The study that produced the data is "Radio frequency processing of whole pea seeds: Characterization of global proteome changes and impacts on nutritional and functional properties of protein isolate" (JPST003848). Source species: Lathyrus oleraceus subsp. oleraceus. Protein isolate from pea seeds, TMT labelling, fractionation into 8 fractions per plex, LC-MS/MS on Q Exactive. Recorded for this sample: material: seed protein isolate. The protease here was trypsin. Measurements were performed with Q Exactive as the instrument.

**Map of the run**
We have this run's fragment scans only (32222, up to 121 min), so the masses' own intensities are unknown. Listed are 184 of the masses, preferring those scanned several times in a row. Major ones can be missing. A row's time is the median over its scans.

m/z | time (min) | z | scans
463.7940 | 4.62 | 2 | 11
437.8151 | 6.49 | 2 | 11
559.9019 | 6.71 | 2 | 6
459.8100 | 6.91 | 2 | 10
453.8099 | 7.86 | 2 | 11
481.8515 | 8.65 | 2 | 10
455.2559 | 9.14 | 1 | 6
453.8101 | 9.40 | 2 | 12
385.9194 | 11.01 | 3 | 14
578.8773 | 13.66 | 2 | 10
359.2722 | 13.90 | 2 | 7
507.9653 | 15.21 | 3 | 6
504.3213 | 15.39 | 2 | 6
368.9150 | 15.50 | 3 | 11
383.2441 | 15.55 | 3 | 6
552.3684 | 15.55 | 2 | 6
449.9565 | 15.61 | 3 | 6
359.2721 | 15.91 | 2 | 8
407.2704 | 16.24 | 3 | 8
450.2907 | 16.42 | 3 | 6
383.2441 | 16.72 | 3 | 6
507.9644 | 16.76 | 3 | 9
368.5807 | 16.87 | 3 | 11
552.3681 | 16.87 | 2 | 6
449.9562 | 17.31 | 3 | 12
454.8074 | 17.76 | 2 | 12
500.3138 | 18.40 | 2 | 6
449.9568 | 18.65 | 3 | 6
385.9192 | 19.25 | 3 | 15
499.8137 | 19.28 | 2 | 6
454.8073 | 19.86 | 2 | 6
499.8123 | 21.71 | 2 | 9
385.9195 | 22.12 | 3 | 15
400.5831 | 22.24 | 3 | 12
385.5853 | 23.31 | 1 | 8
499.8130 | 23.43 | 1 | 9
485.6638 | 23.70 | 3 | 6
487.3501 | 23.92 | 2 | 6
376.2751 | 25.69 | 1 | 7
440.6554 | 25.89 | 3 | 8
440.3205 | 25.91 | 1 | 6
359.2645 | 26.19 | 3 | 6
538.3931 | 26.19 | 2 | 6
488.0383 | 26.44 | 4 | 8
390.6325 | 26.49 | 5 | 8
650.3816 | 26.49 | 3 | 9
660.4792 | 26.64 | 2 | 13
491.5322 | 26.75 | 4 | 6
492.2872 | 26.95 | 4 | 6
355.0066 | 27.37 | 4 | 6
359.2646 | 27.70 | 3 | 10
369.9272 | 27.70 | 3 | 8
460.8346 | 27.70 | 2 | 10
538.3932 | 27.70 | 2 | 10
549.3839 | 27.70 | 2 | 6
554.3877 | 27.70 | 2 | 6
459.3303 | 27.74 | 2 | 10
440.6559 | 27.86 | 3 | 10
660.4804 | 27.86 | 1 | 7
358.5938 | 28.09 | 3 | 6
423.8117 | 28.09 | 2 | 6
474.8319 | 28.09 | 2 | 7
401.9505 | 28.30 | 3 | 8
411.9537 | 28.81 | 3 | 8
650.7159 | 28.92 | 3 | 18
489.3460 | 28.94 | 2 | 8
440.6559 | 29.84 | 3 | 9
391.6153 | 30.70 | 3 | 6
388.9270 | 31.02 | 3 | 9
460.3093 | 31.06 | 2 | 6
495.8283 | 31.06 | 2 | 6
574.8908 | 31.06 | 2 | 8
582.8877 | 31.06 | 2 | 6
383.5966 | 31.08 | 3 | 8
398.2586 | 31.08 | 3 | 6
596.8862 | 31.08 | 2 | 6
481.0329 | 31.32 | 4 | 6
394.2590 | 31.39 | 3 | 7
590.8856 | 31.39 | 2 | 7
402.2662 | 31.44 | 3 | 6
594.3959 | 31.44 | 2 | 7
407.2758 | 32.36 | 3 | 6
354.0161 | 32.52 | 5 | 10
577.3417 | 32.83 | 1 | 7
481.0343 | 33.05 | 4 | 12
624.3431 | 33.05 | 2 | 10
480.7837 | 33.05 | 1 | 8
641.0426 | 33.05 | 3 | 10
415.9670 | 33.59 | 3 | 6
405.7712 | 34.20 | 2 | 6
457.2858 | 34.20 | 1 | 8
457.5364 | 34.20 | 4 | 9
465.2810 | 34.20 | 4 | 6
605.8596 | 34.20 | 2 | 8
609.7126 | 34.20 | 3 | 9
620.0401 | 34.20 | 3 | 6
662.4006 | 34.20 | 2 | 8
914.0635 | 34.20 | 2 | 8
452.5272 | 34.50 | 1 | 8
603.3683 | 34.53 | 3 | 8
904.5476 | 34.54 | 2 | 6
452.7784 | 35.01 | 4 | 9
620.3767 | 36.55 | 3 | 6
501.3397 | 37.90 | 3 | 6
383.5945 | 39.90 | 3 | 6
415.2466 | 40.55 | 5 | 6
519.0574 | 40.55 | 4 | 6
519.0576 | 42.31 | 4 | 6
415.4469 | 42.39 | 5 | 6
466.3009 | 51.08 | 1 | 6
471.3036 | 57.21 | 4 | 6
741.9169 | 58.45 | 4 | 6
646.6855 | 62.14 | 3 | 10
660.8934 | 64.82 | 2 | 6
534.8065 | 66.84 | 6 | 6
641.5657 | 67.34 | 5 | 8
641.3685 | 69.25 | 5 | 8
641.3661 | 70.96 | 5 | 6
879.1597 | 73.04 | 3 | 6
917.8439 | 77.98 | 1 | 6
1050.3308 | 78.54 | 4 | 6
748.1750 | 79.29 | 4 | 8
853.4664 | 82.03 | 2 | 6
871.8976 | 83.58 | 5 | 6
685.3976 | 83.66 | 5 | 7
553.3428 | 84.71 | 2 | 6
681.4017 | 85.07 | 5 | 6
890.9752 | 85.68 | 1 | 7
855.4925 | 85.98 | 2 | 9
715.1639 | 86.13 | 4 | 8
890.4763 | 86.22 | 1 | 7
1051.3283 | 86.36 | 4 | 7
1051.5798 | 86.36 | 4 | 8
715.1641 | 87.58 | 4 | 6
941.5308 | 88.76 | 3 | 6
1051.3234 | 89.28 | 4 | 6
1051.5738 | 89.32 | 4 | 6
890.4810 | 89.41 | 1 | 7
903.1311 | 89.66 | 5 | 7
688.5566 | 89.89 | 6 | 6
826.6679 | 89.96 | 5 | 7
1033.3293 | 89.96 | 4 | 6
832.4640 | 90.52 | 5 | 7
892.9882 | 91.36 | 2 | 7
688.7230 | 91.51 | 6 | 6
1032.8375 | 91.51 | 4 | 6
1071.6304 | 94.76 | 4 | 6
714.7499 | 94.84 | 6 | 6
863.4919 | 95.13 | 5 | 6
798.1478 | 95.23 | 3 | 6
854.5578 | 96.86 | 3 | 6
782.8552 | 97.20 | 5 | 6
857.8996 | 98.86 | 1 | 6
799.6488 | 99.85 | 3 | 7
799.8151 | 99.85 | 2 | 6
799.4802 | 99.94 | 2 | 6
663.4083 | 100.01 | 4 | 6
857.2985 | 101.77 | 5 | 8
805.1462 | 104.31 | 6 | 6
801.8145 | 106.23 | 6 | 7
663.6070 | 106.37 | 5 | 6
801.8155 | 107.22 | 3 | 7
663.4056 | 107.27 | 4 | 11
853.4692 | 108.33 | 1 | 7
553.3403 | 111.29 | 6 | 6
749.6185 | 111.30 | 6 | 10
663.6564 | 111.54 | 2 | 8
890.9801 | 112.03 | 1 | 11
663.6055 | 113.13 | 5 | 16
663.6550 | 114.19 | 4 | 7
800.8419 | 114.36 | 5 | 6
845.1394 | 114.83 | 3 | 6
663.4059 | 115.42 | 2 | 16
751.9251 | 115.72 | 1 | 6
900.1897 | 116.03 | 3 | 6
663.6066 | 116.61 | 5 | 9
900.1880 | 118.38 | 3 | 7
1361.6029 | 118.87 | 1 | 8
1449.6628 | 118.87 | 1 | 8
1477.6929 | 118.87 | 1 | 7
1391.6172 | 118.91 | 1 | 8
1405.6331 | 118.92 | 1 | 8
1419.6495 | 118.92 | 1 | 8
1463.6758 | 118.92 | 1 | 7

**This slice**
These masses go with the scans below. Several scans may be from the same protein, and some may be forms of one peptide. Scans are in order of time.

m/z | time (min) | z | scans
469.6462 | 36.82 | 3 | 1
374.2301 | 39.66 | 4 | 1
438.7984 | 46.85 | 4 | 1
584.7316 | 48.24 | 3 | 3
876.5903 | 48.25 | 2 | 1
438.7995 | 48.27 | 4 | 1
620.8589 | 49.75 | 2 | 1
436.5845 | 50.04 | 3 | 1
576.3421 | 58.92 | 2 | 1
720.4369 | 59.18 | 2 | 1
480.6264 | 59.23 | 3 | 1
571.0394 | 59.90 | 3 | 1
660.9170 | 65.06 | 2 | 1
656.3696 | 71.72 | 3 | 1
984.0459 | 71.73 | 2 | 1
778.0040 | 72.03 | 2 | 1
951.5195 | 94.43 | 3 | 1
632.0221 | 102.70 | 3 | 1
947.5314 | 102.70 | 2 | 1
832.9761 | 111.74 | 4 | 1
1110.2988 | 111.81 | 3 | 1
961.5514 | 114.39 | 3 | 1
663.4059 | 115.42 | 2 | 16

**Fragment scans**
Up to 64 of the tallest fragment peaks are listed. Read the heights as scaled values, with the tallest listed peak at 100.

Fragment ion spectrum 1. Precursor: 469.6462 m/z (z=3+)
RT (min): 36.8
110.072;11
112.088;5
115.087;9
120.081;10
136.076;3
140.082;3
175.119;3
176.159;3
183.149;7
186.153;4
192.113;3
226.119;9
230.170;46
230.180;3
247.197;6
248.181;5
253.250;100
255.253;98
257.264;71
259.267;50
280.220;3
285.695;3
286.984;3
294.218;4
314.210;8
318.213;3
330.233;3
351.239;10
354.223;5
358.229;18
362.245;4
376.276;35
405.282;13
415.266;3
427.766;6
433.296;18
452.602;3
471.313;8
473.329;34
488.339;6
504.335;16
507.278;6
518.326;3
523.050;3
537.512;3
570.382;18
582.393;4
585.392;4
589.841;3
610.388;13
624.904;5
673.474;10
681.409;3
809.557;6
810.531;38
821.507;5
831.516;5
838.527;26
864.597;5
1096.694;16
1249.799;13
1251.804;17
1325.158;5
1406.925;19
Top candidate: (tmt)-QLRPIPPK(tmt)
Chance of being right: 98%
Protein: Agenet domain-containing protein (KIW84_064185, A0A9D4WD99)
Peak identities: tag ion (230.170), y1+ (376.276), y2+ (473.329), prec+ (1406.925), y3+ (570.382), b1+ (358.229), b3-NH3+ (610.388), b2+ (471.313), b3++ (314.210), b4-NH3++ (354.223), imm R-NH3 (112.088), y3++ (285.695), a1+ (330.233)

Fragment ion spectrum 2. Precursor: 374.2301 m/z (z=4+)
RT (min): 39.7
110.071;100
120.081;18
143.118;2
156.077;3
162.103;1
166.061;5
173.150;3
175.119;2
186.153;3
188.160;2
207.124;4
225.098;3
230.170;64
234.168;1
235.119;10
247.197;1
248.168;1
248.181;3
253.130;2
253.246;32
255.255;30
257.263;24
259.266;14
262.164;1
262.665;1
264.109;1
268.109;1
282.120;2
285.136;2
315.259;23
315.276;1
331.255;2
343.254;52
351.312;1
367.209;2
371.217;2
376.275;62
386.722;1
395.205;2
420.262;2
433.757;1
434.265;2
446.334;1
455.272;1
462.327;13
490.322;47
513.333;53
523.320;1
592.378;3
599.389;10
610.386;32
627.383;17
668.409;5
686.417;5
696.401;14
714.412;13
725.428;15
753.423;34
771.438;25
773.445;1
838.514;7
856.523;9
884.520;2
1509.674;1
Top candidate: (tmt)-LFHSGLPHK(tmt)
Chance of being right: 99%
Protein: Acetylornithine deacetylase (KIW84_025080, A0A9D4YHB1)
Peak identities: imm H (110.071), tag ion (230.170), y1+ (376.275), y2+ (513.333), b1+ (343.254), b2+ (490.322), b5-H2O+ (753.423), y3+ (610.386), b5+ (771.438), a1+ (315.259), imm F (120.081), b3+ (627.383), b4-H2O+ (696.401), b4+ (714.412), a2+ (462.327), a3+ (599.389), internal PH (235.119), a6+ (856.523), a4+ (686.417), internal PH-CO (207.124), internal HS (225.098), y3-H2O+ (592.378), b6+ (884.520), internal FH (285.136), y6++ (434.265), internal HSGL (395.205), internal HSG (282.120), internal HSG-H2O (264.109), b6-H2O++ (433.757)

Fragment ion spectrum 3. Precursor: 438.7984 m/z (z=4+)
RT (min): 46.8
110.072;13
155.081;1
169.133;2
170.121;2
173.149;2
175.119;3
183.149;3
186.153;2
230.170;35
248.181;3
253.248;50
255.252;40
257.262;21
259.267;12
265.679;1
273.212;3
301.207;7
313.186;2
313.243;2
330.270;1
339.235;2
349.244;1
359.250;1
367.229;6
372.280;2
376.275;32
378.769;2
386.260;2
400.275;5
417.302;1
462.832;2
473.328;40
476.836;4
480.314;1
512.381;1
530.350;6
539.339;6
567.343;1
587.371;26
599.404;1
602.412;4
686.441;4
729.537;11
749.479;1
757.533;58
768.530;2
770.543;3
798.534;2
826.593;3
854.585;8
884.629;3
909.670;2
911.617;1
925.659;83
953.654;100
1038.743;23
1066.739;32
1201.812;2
Top candidate: (tmt)-AVK(tmt)PVIVGGPK(tmt)
Chance of being right: 70%
Other candidates: (tmt)-AVK(tmt)PVLVGGPK(tmt), probability 30%
Leucine and isoleucine cannot be told apart here.
Protein: Pyruvate decarboxylase 1 (PDC1, P51850) (or a close relative)
Peak identities, assuming the first: b5+ (953.654), a5+ (925.659), b3+ (757.533), y2+ (473.328), tag ion (230.170), b6+ (1066.739), y1+ (376.275), y4+ (587.371), a6+ (1038.743), a3+ (729.537), b4+ (854.585), b1+ (301.207), y3+ (530.350), b2+ (400.275), y5+ (686.441), a1+ (273.212), a4+ (826.593), a2+ (372.280), internal GP (155.081), y3++ (265.679), y1-NH3+ (359.250)

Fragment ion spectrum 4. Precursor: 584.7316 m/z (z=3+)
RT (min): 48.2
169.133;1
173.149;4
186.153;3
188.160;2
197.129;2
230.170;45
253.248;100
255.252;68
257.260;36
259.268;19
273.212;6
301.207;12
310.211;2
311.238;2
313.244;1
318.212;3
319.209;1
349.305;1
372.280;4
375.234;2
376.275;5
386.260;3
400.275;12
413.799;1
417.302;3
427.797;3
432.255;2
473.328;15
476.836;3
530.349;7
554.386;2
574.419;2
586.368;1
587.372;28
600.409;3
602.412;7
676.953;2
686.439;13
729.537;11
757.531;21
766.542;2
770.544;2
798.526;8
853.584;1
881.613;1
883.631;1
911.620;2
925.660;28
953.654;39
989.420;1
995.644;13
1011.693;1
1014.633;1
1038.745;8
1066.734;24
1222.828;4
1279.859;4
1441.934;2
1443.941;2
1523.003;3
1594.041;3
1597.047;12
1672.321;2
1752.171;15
Top candidate: (tmt)-AVK(tmt)PVIVGGPK(tmt)
Chance of being right: 70%
Other candidates: (tmt)-AVK(tmt)PVLVGGPK(tmt), probability 30%
Leucine and isoleucine cannot be told apart here.
Protein: Pyruvate decarboxylase 1 (PDC1, P51850) (or a close relative)
Peak identities, assuming the first: tag ion (230.170), b5+ (953.654), y4+ (587.372), a5+ (925.660), b6+ (1066.734), b3+ (757.531), y2+ (473.328), prec+ (1752.171), y8+ (995.644), y5+ (686.439), b1+ (301.207), b2+ (400.275), a3+ (729.537), a6+ (1038.745), y3+ (530.349), a1+ (273.212), y1+ (376.275), a2+ (372.280), b9+ (1279.859), b8+ (1222.828), b4++ (427.797), y9++ (676.953), internal PVI (310.211), internal VK(tmt)P (554.386)

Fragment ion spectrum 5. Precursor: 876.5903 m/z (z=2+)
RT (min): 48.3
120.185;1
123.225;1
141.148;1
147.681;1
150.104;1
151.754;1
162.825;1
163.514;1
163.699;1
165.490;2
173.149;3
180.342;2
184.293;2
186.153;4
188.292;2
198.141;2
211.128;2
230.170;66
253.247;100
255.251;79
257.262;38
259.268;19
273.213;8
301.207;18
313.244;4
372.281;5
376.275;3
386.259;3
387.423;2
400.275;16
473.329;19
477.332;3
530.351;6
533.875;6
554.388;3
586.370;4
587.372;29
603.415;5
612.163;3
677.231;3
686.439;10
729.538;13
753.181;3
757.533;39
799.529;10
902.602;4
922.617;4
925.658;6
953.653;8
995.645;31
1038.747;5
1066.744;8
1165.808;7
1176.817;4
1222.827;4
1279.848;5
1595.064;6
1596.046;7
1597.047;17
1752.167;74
Top candidate: (tmt)-AVK(tmt)PVIVGGPK(tmt)
Chance of being right: 70%
Other candidates: (tmt)-AVK(tmt)PVLVGGPK(tmt), probability 30%
Leucine and isoleucine cannot be told apart here.
Protein: Pyruvate decarboxylase 1 (PDC1, P51850) (or a close relative)
Peak identities, assuming the first: prec+ (1752.167), tag ion (230.170), b3+ (757.533), y8+ (995.645), y4+ (587.372), y2+ (473.329), b1+ (301.207), b2+ (400.275), a3+ (729.538), y6+ (799.529), y5+ (686.439), b6+ (1066.744), a1+ (273.213), b5+ (953.653), b7+ (1165.808), y3+ (530.351), a5+ (925.658), b6++ (533.875), a2+ (372.281), a6+ (1038.747), b9+ (1279.848), b8+ (1222.827), b5++ (477.332), y1+ (376.275), internal VK(tmt)P (554.388)

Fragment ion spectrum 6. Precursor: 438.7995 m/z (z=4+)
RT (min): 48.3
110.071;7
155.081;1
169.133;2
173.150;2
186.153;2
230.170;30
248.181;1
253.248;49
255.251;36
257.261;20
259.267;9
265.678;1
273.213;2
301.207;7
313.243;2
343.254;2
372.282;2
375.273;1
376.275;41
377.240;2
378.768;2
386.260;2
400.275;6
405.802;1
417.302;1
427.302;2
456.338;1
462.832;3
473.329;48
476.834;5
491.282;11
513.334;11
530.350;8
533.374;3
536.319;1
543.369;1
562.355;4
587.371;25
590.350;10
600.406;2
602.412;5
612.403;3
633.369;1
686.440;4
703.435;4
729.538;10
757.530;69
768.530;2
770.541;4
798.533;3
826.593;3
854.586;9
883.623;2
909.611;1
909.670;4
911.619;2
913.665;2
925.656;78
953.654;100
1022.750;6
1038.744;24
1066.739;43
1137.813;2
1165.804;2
Top candidate: (tmt)-AVK(tmt)PVIVGGPK(tmt)
Chance of being right: 70%
Other candidates: (tmt)-AVK(tmt)PVLVGGPK(tmt), probability 30%
Leucine and isoleucine cannot be told apart here.
Protein: Pyruvate decarboxylase 1 (PDC1, P51850) (or a close relative)
Peak identities, assuming the first: b5+ (953.654), a5+ (925.656), b3+ (757.530), y2+ (473.329), b6+ (1066.739), y1+ (376.275), tag ion (230.170), y4+ (587.371), a6+ (1038.744), a3+ (729.538), b4+ (854.586), y3+ (530.350), b1+ (301.207), b2+ (400.275), y5+ (686.440), a4+ (826.593), b7+ (1165.804), a7+ (1137.813), a1+ (273.213), a2+ (372.282), internal GP (155.081), y3++ (265.678)

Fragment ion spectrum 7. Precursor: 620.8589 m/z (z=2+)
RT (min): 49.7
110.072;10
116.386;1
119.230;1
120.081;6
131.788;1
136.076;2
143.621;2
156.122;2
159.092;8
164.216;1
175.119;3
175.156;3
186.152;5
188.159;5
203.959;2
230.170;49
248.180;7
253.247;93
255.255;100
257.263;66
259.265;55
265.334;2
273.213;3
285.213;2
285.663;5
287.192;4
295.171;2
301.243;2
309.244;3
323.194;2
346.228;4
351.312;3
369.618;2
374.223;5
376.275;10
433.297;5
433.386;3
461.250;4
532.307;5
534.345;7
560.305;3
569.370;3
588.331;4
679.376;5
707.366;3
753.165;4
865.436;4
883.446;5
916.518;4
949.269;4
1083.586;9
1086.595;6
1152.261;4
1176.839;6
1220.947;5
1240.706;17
Top candidate: (tmt)-GSWFTGK(tmt)
Chance of being right: 90%
Protein: Agenet domain-containing protein (KIW84_064185, A0A9D4WD99)
Peak identities: tag ion (230.170), prec+ (1240.706), y1+ (376.275), imm W (159.092), y3+ (534.345), imm F (120.081), a3+ (532.307), b2+ (374.223), a4+ (679.376), y2+ (433.297), a2+ (346.228), b1+ (287.192), b6+ (865.436), b4+ (707.366), b3+ (560.305)

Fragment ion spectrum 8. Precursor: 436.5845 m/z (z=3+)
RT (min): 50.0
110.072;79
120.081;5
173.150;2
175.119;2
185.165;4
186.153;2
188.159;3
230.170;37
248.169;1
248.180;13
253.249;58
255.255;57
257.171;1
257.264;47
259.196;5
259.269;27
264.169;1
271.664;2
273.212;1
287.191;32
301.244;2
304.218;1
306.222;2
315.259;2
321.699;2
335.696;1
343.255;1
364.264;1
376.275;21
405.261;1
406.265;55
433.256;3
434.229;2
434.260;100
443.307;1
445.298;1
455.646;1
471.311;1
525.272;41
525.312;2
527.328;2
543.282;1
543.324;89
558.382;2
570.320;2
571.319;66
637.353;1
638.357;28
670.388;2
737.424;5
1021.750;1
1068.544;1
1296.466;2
Top candidate: [+229.1629]-GFHVLC[+45.9877]K[+229.1629]
Chance of being right: 90%
Protein: Acetylornithine deacetylase (KIW84_025080, A0A9D4YHB1)
Peak identities: b2+ (434.260), a3+ (543.324), imm H (110.072), b3+ (571.319), a2+ (406.265), y2+ (525.272), tag ion (230.170), b1+ (287.191), y3+ (638.357), y1+ (376.275), a1+ (259.196), imm F (120.081), y4+ (737.424), b4+ (670.388), b4++ (335.696)

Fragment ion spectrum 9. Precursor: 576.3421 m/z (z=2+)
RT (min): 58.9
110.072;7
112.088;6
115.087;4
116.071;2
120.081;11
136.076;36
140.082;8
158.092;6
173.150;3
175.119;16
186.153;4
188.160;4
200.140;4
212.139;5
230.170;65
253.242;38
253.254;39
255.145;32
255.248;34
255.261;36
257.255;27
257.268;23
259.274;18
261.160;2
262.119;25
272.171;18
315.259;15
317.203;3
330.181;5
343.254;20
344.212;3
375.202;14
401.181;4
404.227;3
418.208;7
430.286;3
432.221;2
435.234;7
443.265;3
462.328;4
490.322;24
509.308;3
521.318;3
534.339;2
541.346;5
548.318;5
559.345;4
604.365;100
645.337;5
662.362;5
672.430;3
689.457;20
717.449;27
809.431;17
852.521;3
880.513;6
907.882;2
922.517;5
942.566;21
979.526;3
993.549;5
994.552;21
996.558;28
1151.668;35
Top candidate: (tmt)-IFNIYPR
Chance of being right: 99%
Protein: dihydropyrimidinase (KIW84_020585, A0A9D4Y6S0)
Peak identities: b3+ (604.365), tag ion (230.170), imm Y (136.076), y2-NH3+ (255.145), b4+ (717.449), b2+ (490.322), a4+ (689.457), b1+ (343.254), y2+ (272.171), y6+ (809.431), y1+ (175.119), a1+ (315.259), internal FNI (375.202), imm F (120.081), y3+ (435.234), y3-NH3+ (418.208), imm R-NH3 (112.088), y1-NH3+ (158.092), b5+ (880.513), y5+ (662.362), y4+ (548.318), y5-NH3+ (645.337), a2+ (462.328), a5+ (852.521)

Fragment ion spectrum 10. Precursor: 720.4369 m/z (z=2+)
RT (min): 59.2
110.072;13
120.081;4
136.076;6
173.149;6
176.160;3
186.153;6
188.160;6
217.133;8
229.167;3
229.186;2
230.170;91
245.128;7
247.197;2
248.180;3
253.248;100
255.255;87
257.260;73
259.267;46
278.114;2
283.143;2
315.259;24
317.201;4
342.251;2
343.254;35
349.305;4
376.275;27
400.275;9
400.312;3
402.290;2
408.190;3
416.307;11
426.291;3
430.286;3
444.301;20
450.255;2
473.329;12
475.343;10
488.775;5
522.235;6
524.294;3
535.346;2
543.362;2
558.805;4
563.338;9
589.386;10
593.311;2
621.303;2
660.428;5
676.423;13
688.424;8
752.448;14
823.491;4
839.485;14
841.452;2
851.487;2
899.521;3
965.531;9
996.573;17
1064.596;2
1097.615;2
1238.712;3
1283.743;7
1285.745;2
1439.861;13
Top candidate: (tmt)-LTPFYNVK(tmt)
Chance of being right: 99%
Protein: Acetylornithine deacetylase (KIW84_025080, A0A9D4YHB1)
Peak identities: tag ion (230.170), b1+ (343.254), y1+ (376.275), a1+ (315.259), b2+ (444.301), y6+ (996.573), y4+ (752.448), prec+ (1439.861), a2+ (416.307), y2+ (475.343), y3+ (589.386), b6+ (965.531), b4+ (688.424), imm Y (136.076), internal PFYN (522.235), a4+ (660.428), imm F (120.081), a5+ (823.491), y5+ (899.521), b2-H2O+ (426.291), internal PFY (408.190), b5+ (851.487), y7+ (1097.615), internal PFYNV (621.303), b7+ (1064.596)

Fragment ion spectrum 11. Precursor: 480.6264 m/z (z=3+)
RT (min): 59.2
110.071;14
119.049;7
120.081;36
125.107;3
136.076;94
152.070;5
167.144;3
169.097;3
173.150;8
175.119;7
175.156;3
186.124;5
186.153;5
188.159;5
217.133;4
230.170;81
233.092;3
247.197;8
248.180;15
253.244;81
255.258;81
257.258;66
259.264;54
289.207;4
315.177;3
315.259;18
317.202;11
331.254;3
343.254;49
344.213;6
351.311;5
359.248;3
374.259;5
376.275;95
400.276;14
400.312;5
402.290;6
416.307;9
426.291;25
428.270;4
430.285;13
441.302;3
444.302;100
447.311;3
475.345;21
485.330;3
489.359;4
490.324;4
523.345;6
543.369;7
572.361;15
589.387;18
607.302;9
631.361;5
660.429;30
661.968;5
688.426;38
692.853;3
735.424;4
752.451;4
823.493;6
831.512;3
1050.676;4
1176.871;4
The same neutral mass as scan 10, in a different charge state and at about the same time. Recurring here: scan 10's b1+, b2+, b4+, y1+, y2+, y3+ and y4+.
Top candidate: (tmt)-LTPFYNVK(tmt)
Chance of being right: 99%
Protein: Acetylornithine deacetylase (KIW84_025080, A0A9D4YHB1)
Peak identities: b2+ (444.302), y1+ (376.275), imm Y (136.076), tag ion (230.170), b1+ (343.254), b4+ (688.426), imm F (120.081), a4+ (660.429), b2-H2O+ (426.291), y2+ (475.345), y3+ (589.387), a1+ (315.259), y3-NH3+ (572.361), a2+ (416.307), b3-H2O+ (523.345), y4+ (752.451), y4-NH3+ (735.424), y1-NH3+ (359.248)

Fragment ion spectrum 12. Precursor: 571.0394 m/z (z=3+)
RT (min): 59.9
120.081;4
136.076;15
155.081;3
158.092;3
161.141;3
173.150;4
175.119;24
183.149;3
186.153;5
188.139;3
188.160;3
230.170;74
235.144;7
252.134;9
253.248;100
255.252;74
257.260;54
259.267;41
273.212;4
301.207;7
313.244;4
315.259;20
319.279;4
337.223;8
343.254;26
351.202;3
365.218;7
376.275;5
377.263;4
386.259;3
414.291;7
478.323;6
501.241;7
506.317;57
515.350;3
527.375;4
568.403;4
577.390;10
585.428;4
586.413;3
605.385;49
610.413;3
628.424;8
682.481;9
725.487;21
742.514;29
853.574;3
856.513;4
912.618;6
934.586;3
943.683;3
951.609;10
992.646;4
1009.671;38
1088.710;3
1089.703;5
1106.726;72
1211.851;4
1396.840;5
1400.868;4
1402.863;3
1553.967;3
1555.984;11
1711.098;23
Top candidate: (tmt)-IYVPPGIPLK(tmt)R
Chance of being right: 99%
Protein: Pyruvate decarboxylase 1 (PDC1, P51850)
Peak identities: tag ion (230.170), y8+ (1106.726), b2+ (506.317), b3+ (605.385), y7+ (1009.671), y4+ (742.514), b1+ (343.254), y1+ (175.119), prec+ (1711.098), y4-NH3+ (725.487), a1+ (315.259), imm Y (136.076), a3+ (577.390), internal PPG (252.134), internal PPGI (365.218), a2+ (478.323), y6+ (912.618), y8-NH3+ (1089.703), b6+ (856.513), y7-NH3+ (992.646), internal PLK(tmt) (568.403), y1-NH3+ (158.092), internal PG (155.081), internal VPPG (351.202), y2-NH3+ (515.350)

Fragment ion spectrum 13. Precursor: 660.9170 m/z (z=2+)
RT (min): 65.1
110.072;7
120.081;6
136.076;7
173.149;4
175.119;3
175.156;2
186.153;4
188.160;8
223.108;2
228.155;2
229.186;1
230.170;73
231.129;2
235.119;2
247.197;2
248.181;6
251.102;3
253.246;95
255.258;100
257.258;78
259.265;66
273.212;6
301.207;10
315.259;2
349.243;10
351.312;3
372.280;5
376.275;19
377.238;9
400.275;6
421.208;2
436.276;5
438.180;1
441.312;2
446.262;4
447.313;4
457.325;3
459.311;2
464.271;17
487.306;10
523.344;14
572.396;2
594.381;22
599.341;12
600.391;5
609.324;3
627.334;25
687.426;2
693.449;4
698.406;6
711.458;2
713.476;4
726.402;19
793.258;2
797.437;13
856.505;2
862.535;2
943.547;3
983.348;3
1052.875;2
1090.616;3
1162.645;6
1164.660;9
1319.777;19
Top candidate: none found
Several fragments fit a peptide of similar m/z: (tmt)-FSYVAFK(tmt) [z=2] - y1+ (376.275), b2+ (464.271), y2+ (523.344), y3+ (594.381), b3+ (627.334), y4+ (693.449), b4+ (726.402), b5+ (797.437), y6+ (943.547)

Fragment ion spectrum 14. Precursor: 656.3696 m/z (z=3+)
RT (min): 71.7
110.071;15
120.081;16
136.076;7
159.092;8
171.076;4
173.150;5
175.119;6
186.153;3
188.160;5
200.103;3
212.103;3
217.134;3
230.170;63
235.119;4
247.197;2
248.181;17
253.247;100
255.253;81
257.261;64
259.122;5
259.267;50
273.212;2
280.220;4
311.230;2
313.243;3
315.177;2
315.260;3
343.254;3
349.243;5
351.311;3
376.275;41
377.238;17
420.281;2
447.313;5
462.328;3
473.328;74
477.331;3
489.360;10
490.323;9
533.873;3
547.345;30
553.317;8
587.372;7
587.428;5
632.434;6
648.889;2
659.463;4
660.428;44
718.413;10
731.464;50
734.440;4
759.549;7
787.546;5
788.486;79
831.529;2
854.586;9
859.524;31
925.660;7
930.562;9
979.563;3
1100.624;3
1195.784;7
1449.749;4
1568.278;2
Top candidate: (tmt)-FIGIAGAASTMMNPK(tmt)
Chance of being right: 99%
Protein: Ig-like domain-containing protein (KIW84_077127, A0A9D4VYB9)
Peak identities: b6+ (788.486), y2+ (473.328), tag ion (230.170), b5+ (731.464), b4+ (660.428), y1+ (376.275), b7+ (859.524), b3+ (547.345), b1+ (377.238), imm F (120.081), y4+ (718.413), b8+ (930.562), b2+ (490.323), y3+ (587.372), a4+ (632.434), a1+ (349.243), internal NP (212.103), a2+ (462.328), internal AGA (200.103), b10-H2O+ (1100.624), a7+ (831.529)

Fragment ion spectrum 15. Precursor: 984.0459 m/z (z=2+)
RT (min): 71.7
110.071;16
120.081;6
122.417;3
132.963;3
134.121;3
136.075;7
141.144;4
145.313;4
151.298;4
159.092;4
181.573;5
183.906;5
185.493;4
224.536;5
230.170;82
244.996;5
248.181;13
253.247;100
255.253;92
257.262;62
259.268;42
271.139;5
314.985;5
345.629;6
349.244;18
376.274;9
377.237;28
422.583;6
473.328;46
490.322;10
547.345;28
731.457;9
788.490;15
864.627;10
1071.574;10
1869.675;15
The same neutral mass as scan 14, at another charge and at about the same time. The peaks in common include that scan's b1+, b2+, b3+, b5+, b6+, y1+ and y2+.
Top candidate: (tmt)-FIGIAGAASTMMNPK(tmt)
Chance of being right: 99%
Protein: Ig-like domain-containing protein (KIW84_077127, A0A9D4VYB9)
Peak identities: tag ion (230.170), y2+ (473.328), b3+ (547.345), b1+ (377.237), a1+ (349.244), b6+ (788.490), b2+ (490.322), y1+ (376.274), b5+ (731.457), imm F (120.081), internal AGAA (271.139)

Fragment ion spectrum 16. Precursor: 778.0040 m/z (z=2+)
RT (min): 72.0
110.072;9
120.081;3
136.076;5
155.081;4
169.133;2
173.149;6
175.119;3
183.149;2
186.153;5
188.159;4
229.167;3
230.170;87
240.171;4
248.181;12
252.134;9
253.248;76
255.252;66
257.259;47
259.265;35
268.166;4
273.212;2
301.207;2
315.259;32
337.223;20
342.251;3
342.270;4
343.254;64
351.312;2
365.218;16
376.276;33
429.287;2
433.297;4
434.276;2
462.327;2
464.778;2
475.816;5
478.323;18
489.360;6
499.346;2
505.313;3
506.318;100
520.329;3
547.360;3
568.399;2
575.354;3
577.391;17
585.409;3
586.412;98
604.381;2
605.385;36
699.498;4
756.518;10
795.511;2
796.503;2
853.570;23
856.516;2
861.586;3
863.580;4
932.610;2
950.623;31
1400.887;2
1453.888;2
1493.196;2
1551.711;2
Compared with scan 12, the neutral mass is about 156.10 Da lighter. Shared peaks include that scan's b1+, b2+, b3+ and b6+. Moved by the same mass: scan 12's y4+ to 586.412 (y3+ here), y6+ to 756.518 (y5+ here), y7+ to 853.570 (y6+ here), y8+ to 950.623 (y7+ here).
Top candidate: (tmt)-IYVPPGIPLK(tmt)
Chance of being right: 99%
Protein: Pyruvate decarboxylase 1 (PDC1, P51850)
Peak identities: b2+ (506.318), y3+ (586.412), tag ion (230.170), b1+ (343.254), b3+ (605.385), y1+ (376.276), a1+ (315.259), y7+ (950.623), y6+ (853.570), a2+ (478.323), a3+ (577.391), internal PPGI (365.218), y5+ (756.518), internal PPG (252.134), y2+ (489.360), y7++ (475.816), imm Y (136.076), internal PG (155.081), y4+ (699.498), internal PGI (268.166), internal PPGIPL (575.354), b6+ (856.516), y3-H2O+ (568.399)

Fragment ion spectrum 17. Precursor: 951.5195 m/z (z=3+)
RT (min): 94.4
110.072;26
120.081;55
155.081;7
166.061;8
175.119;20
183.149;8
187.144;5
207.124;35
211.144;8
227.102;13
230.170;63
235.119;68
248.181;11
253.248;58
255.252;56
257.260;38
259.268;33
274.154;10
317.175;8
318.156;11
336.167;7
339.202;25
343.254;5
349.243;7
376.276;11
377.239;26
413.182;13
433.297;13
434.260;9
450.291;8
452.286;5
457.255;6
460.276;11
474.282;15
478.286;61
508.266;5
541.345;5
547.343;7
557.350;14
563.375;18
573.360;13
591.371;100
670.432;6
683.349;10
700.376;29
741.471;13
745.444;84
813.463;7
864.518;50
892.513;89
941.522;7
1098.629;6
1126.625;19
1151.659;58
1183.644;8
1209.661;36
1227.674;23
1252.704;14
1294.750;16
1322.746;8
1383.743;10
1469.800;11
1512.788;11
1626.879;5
Top candidate: (tmt)-FTIPGFPHTIEMTPLQIPEWLR
Chance of being right: 75%
Other candidates: none of these, probability 25%
Peak identities: b3+ (591.371), b6+ (892.513), b5+ (745.444), internal PH (235.119), tag ion (230.170), b2+ (478.286), y9+ (1151.659), imm F (120.081), a6+ (864.518), b9-H2O+ (1209.661), internal PH-CO (207.124), y5+ (700.376), imm H (110.072), b1+ (377.239), internal PLQ (339.202), b9+ (1227.674), y1+ (175.119), b8+ (1126.625), a3+ (563.375), y3+ (474.282), y10+ (1252.704), internal PEW (413.182), b3-H2O+ (573.360), internal PE (227.102), internal PHT-H2O (318.156), y12+ (1512.788), b2-H2O+ (460.276), b11+ (1469.800), y5-NH3+ (683.349), y11+ (1383.743), internal IP-CO (183.149), internal IP (211.144), b10-H2O+ (1322.746), a2+ (450.291), y6+ (813.463), internal PHT (336.167), a1+ (349.243), internal PG (155.081), y7+ (941.522), y3-NH3+ (457.255), a8+ (1098.629), internal PLQI (452.286)

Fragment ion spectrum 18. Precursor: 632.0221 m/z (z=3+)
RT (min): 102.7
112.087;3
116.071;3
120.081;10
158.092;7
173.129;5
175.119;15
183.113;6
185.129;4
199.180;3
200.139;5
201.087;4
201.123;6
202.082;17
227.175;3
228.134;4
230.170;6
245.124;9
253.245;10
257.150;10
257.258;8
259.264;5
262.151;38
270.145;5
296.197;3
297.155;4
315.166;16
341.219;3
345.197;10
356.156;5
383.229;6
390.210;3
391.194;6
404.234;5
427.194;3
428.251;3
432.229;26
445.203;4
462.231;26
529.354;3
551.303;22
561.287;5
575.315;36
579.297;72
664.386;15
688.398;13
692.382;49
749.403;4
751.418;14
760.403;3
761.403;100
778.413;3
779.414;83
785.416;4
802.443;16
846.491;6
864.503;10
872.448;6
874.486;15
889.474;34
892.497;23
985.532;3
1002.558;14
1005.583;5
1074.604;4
Top candidate: (tmt)-DSFLSLLSNLIAESR
Chance of being right: 99%
Protein: Acetylornithine deacetylase (KIW84_025080, A0A9D4YHB1)
Peak identities: b5-H2O+ (761.403), b5+ (779.414), b3+ (579.297), b4+ (692.382), y2+ (262.151), y5+ (575.315), y8+ (889.474), b2+ (432.229), y4+ (462.231), b6+ (892.497), a3+ (551.303), internal SN (202.082), y7+ (802.443), internal LSN (315.166), b6-H2O+ (874.486), a4+ (664.386), y1+ (175.119), a5+ (751.418), y9+ (1002.558), y6+ (688.398), b1+ (345.197), imm F (120.081), a6+ (864.503), y2-NH3+ (245.124), y1-NH3+ (158.092), y3+ (391.194), internal LS (201.123), y8-NH3+ (872.448), tag ion (230.170), internal LS-H2O (183.113), b7+ (1005.583), b3-H2O+ (561.287), internal LS-CO (173.129), a2+ (404.234), internal NL-CO (200.139), internal NL (228.134), internal LSN-H2O (297.155), b8-H2O+ (1074.604), internal IA (185.129), y7-NH3+ (785.416), y4-NH3+ (445.203), internal AE (201.087), internal LLSN (428.251), y9-NH3+ (985.532), internal LL-CO (199.180), imm R-NH3 (112.087), internal LL (227.175), internal NLI (341.219)

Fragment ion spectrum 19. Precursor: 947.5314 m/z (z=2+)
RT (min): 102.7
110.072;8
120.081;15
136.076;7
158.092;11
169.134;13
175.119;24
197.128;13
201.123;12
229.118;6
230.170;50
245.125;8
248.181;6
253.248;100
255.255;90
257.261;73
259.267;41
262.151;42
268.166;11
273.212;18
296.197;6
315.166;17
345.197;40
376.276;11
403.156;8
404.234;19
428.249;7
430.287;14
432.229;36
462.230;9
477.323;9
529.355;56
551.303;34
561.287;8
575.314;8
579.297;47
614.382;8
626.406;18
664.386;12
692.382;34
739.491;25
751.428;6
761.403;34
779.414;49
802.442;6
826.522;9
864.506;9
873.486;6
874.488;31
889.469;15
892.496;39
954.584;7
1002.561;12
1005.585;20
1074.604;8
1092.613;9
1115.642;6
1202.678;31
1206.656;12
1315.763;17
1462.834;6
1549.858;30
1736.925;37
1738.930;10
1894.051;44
The same neutral mass as scan 18, in a different charge state and at about the same time. The peaks in common include that scan's b7+, y1+, y2+, y4+, y5+, y7+, y8+ and y9+.
Top candidate: (tmt)-DSFLSLLSNLIAESR
Chance of being right: 99%
Protein: Acetylornithine deacetylase (KIW84_025080, A0A9D4YHB1)
Peak identities: tag ion (230.170), b5+ (779.414), b3+ (579.297), prec+ (1894.051), y2+ (262.151), b1+ (345.197), b6+ (892.496), b2+ (432.229), a3+ (551.303), b5-H2O+ (761.403), b4+ (692.382), b6-H2O+ (874.488), y11+ (1202.678), y14+ (1549.858), y1+ (175.119), b7+ (1005.585), a2+ (404.234), internal LSN (315.166), y12+ (1315.763), imm F (120.081), y8+ (889.469), a4+ (664.386), b9+ (1206.656), y9+ (1002.561), internal LS (201.123), y1-NH3+ (158.092), y4+ (462.230), b8+ (1092.613), a6+ (864.506), y2-NH3+ (245.125), b3-H2O+ (561.287), y5+ (575.314), b8-H2O+ (1074.604), internal LLSN (428.249), y10+ (1115.642), y13+ (1462.834), y7+ (802.442)

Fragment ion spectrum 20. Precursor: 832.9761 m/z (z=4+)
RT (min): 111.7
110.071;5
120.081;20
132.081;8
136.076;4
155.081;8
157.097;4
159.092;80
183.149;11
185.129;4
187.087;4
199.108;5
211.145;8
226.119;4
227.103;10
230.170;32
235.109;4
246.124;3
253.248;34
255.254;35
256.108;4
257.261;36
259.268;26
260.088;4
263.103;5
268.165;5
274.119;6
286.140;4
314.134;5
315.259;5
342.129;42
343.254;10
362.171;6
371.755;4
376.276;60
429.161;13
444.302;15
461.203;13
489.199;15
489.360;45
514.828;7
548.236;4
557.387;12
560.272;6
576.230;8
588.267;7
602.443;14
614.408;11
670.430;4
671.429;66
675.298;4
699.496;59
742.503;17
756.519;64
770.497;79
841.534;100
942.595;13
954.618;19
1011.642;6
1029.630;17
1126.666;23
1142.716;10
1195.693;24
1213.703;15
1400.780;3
Top candidate: (tmt)-LTLGGVALGDSWISPEDFVLSWGPLLK(tmt)
Chance of being right: 99%
Protein: Carboxypeptidase (KIW84_074534, A0A9D4ZY98)
Peak identities: b7+ (841.534), imm W (159.092), b6+ (770.497), b5+ (671.429), y5+ (756.519), y1+ (376.276), y4+ (699.496), y2+ (489.360), internal PED (342.129), tag ion (230.170), b11-H2O+ (1195.693), b10+ (1126.666), imm F (120.081), b8+ (954.618), y7+ (1029.630), a6+ (742.503), b11+ (1213.703), b2+ (444.302), internal PEDF (489.199), y3+ (602.443), y6+ (942.595), internal SPED (429.161), b3+ (557.387), b4+ (614.408), internal PL-CO (183.149), internal PE (227.103), y8+ (1142.716), b1+ (343.254), internal GP (155.081), internal PL (211.145), internal PEDFV (588.267), internal SW (274.119), internal DFV (362.171), b9+ (1011.642), internal GPL (268.165), internal PE-CO (199.108), internal SPE (314.134), a1+ (315.259), internal DF (263.103), internal SW-H2O (256.108), internal LGD (286.140), internal AL (185.129), internal GV (157.097), internal DF-CO (235.109), internal GDS (260.088), internal SW-CO (246.124)

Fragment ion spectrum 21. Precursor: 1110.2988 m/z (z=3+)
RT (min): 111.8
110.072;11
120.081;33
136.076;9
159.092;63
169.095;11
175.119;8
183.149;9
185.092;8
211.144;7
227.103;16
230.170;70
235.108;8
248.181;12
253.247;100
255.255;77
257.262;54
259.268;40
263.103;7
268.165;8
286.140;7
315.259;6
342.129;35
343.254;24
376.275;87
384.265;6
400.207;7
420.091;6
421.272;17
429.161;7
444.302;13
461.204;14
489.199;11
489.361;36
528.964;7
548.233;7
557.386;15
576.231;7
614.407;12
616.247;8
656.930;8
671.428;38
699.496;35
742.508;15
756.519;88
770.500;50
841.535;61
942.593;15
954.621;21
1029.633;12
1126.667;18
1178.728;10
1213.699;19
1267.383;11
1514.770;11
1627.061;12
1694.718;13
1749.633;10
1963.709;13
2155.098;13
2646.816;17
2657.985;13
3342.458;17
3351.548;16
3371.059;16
The same neutral mass as scan 20, in a different charge state and at about the same time. Recurring here: that scan's b10+, b11+, y1+, y2+, y4+, y5+, y6+ and y7+.
Top candidate: (tmt)-LTLGGVALGDSWISPEDFVLSWGPLLK(tmt)
Chance of being right: 99%
Protein: Carboxypeptidase (KIW84_074534, A0A9D4ZY98)
Peak identities: y5+ (756.519), y1+ (376.275), tag ion (230.170), imm W (159.092), b7+ (841.535), b6+ (770.500), b5+ (671.428), y2+ (489.361), y4+ (699.496), internal PED (342.129), imm F (120.081), b1+ (343.254), b8+ (954.621), b11+ (1213.699), b10+ (1126.667), internal PE (227.103), b3+ (557.386), y6+ (942.593), b2+ (444.302), b4+ (614.407), y7+ (1029.633), internal PEDF (489.199), internal PL-CO (183.149), internal DF-CO (235.108), internal GPL (268.165), internal SP (185.092), internal PL (211.144), internal DF (263.103), internal SPED (429.161), internal LGD (286.140), a1+ (315.259)

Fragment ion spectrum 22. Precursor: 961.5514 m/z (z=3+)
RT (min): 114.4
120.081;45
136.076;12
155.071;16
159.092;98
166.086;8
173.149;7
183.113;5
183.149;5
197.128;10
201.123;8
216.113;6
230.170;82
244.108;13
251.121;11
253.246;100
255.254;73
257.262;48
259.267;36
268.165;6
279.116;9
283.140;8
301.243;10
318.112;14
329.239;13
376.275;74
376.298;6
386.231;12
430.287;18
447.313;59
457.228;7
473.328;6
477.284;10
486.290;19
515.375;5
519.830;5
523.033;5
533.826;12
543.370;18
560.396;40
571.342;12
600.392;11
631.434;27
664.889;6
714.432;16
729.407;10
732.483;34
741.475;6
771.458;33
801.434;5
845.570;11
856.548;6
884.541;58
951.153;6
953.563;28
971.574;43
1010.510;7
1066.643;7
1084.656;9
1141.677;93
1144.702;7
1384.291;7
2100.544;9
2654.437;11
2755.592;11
Top candidate: (tmt)-VTIGNGLSLGWVFMADFLTALAK(tmt)
Chance of being right: 99%
Protein: Pyruvate decarboxylase 1 (PDC1, P51850)
Peak identities: imm W (159.092), b10+ (1141.677), tag ion (230.170), y1+ (376.275), y2+ (447.313), b7+ (884.541), imm F (120.081), b8+ (971.574), y3+ (560.396), y5+ (732.483), b6+ (771.458), b8-H2O+ (953.563), y4+ (631.434), b2+ (430.287), b3+ (543.370), b5+ (714.432), internal MAD (318.112), b1+ (329.239), internal GW (244.108), b4+ (600.392), internal FM-CO (251.121), y6+ (845.570), a1+ (301.243), b9+ (1084.656), internal FM (279.116), internal LS (201.123), b9-H2O+ (1066.643), a7+ (856.548), internal GW-CO (216.113), a3+ (515.375), internal LS-H2O (183.113)

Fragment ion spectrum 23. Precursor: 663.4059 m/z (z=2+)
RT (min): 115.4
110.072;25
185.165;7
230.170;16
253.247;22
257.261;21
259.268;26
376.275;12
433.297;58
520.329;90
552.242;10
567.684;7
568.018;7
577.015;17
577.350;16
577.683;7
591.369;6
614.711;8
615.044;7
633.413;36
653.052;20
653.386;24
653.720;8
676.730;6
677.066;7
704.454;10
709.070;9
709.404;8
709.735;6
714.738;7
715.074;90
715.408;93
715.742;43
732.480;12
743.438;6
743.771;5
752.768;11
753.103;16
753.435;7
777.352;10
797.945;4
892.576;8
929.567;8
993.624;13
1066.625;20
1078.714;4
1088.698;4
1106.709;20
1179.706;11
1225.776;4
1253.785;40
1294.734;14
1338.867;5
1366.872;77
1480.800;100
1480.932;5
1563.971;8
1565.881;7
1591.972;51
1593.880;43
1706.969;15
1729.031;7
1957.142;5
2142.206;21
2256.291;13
Top candidate: no reliable match

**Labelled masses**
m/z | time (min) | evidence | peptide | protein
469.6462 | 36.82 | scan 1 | (tmt)-QLRPIPPK(tmt) | Agenet domain-containing protein (A0A9D4WD99)
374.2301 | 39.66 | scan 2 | (tmt)-LFHSGLPHK(tmt) | Acetylornithine deacetylase (A0A9D4YHB1)
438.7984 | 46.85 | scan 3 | (tmt)-AVK(tmt)PVIVGGPK(tmt) (I or L uncertain) | PDC1 (or a close relative)
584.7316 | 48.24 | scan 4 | (tmt)-AVK(tmt)PVIVGGPK(tmt) (I or L uncertain) | PDC1 (or a close relative)
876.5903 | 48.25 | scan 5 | (tmt)-AVK(tmt)PVIVGGPK(tmt) (I or L uncertain) | PDC1 (or a close relative)
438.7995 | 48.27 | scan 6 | (tmt)-AVK(tmt)PVIVGGPK(tmt) (I or L uncertain) | PDC1 (or a close relative)
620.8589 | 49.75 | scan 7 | (tmt)-GSWFTGK(tmt) | Agenet domain-containing protein (A0A9D4WD99)
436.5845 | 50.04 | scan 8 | [+229.1629]-GFHVLC[+45.9877]K[+229.1629] | Acetylornithine deacetylase (A0A9D4YHB1)
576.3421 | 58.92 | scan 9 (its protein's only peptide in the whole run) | (tmt)-IFNIYPR | dihydropyrimidinase (A0A9D4Y6S0) (rests on one peptide)
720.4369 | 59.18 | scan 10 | (tmt)-LTPFYNVK(tmt) | Acetylornithine deacetylase (A0A9D4YHB1)
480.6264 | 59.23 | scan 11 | (tmt)-LTPFYNVK(tmt) | Acetylornithine deacetylase (A0A9D4YHB1)
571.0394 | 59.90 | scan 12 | (tmt)-IYVPPGIPLK(tmt)R | PDC1
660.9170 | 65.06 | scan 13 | unassigned | -
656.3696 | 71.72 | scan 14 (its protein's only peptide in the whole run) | (tmt)-FIGIAGAASTMMNPK(tmt) | Ig-like domain-containing protein (A0A9D4VYB9) (rests on one peptide)
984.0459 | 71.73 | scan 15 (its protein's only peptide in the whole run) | (tmt)-FIGIAGAASTMMNPK(tmt) | Ig-like domain-containing protein (A0A9D4VYB9) (rests on one peptide)
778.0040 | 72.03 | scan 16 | (tmt)-IYVPPGIPLK(tmt) | PDC1
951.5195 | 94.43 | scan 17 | (tmt)-FTIPGFPHTIEMTPLQIPEWLR (uncertain) | -
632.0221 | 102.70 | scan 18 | (tmt)-DSFLSLLSNLIAESR | Acetylornithine deacetylase (A0A9D4YHB1)
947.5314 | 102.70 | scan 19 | (tmt)-DSFLSLLSNLIAESR | Acetylornithine deacetylase (A0A9D4YHB1)
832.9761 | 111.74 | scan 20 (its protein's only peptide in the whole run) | (tmt)-LTLGGVALGDSWISPEDFVLSWGPLLK(tmt) | Carboxypeptidase (A0A9D4ZY98) (rests on one peptide)
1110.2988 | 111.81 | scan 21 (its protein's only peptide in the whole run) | (tmt)-LTLGGVALGDSWISPEDFVLSWGPLLK(tmt) | Carboxypeptidase (A0A9D4ZY98) (rests on one peptide)
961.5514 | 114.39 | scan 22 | (tmt)-VTIGNGLSLGWVFMADFLTALAK(tmt) | PDC1
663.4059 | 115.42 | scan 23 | unassigned | -

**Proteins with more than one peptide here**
- Scans 1 and 7: 2 peptides of Agenet domain-containing protein (KIW84_064185, A0A9D4WD99). These scans cover residues 34-40 and 75-82 of its 319 residues.
- Scans 2, 8, 10, 11, 18 and 19: 4 peptides of Acetylornithine deacetylase (KIW84_025080, A0A9D4YHB1). These scans cover residues 17-31, 221-229, 296-303 and 362-368 of its 438 residues.
- Scans 3, 4, 5, 6, 12, 16 and 22: 4 peptides of Pyruvate decarboxylase 1 (PDC1, P51850). These scans cover residues 239-249, 342-364 and 379-389 of its 593 residues. 1 of the peptides could also come from a close relative.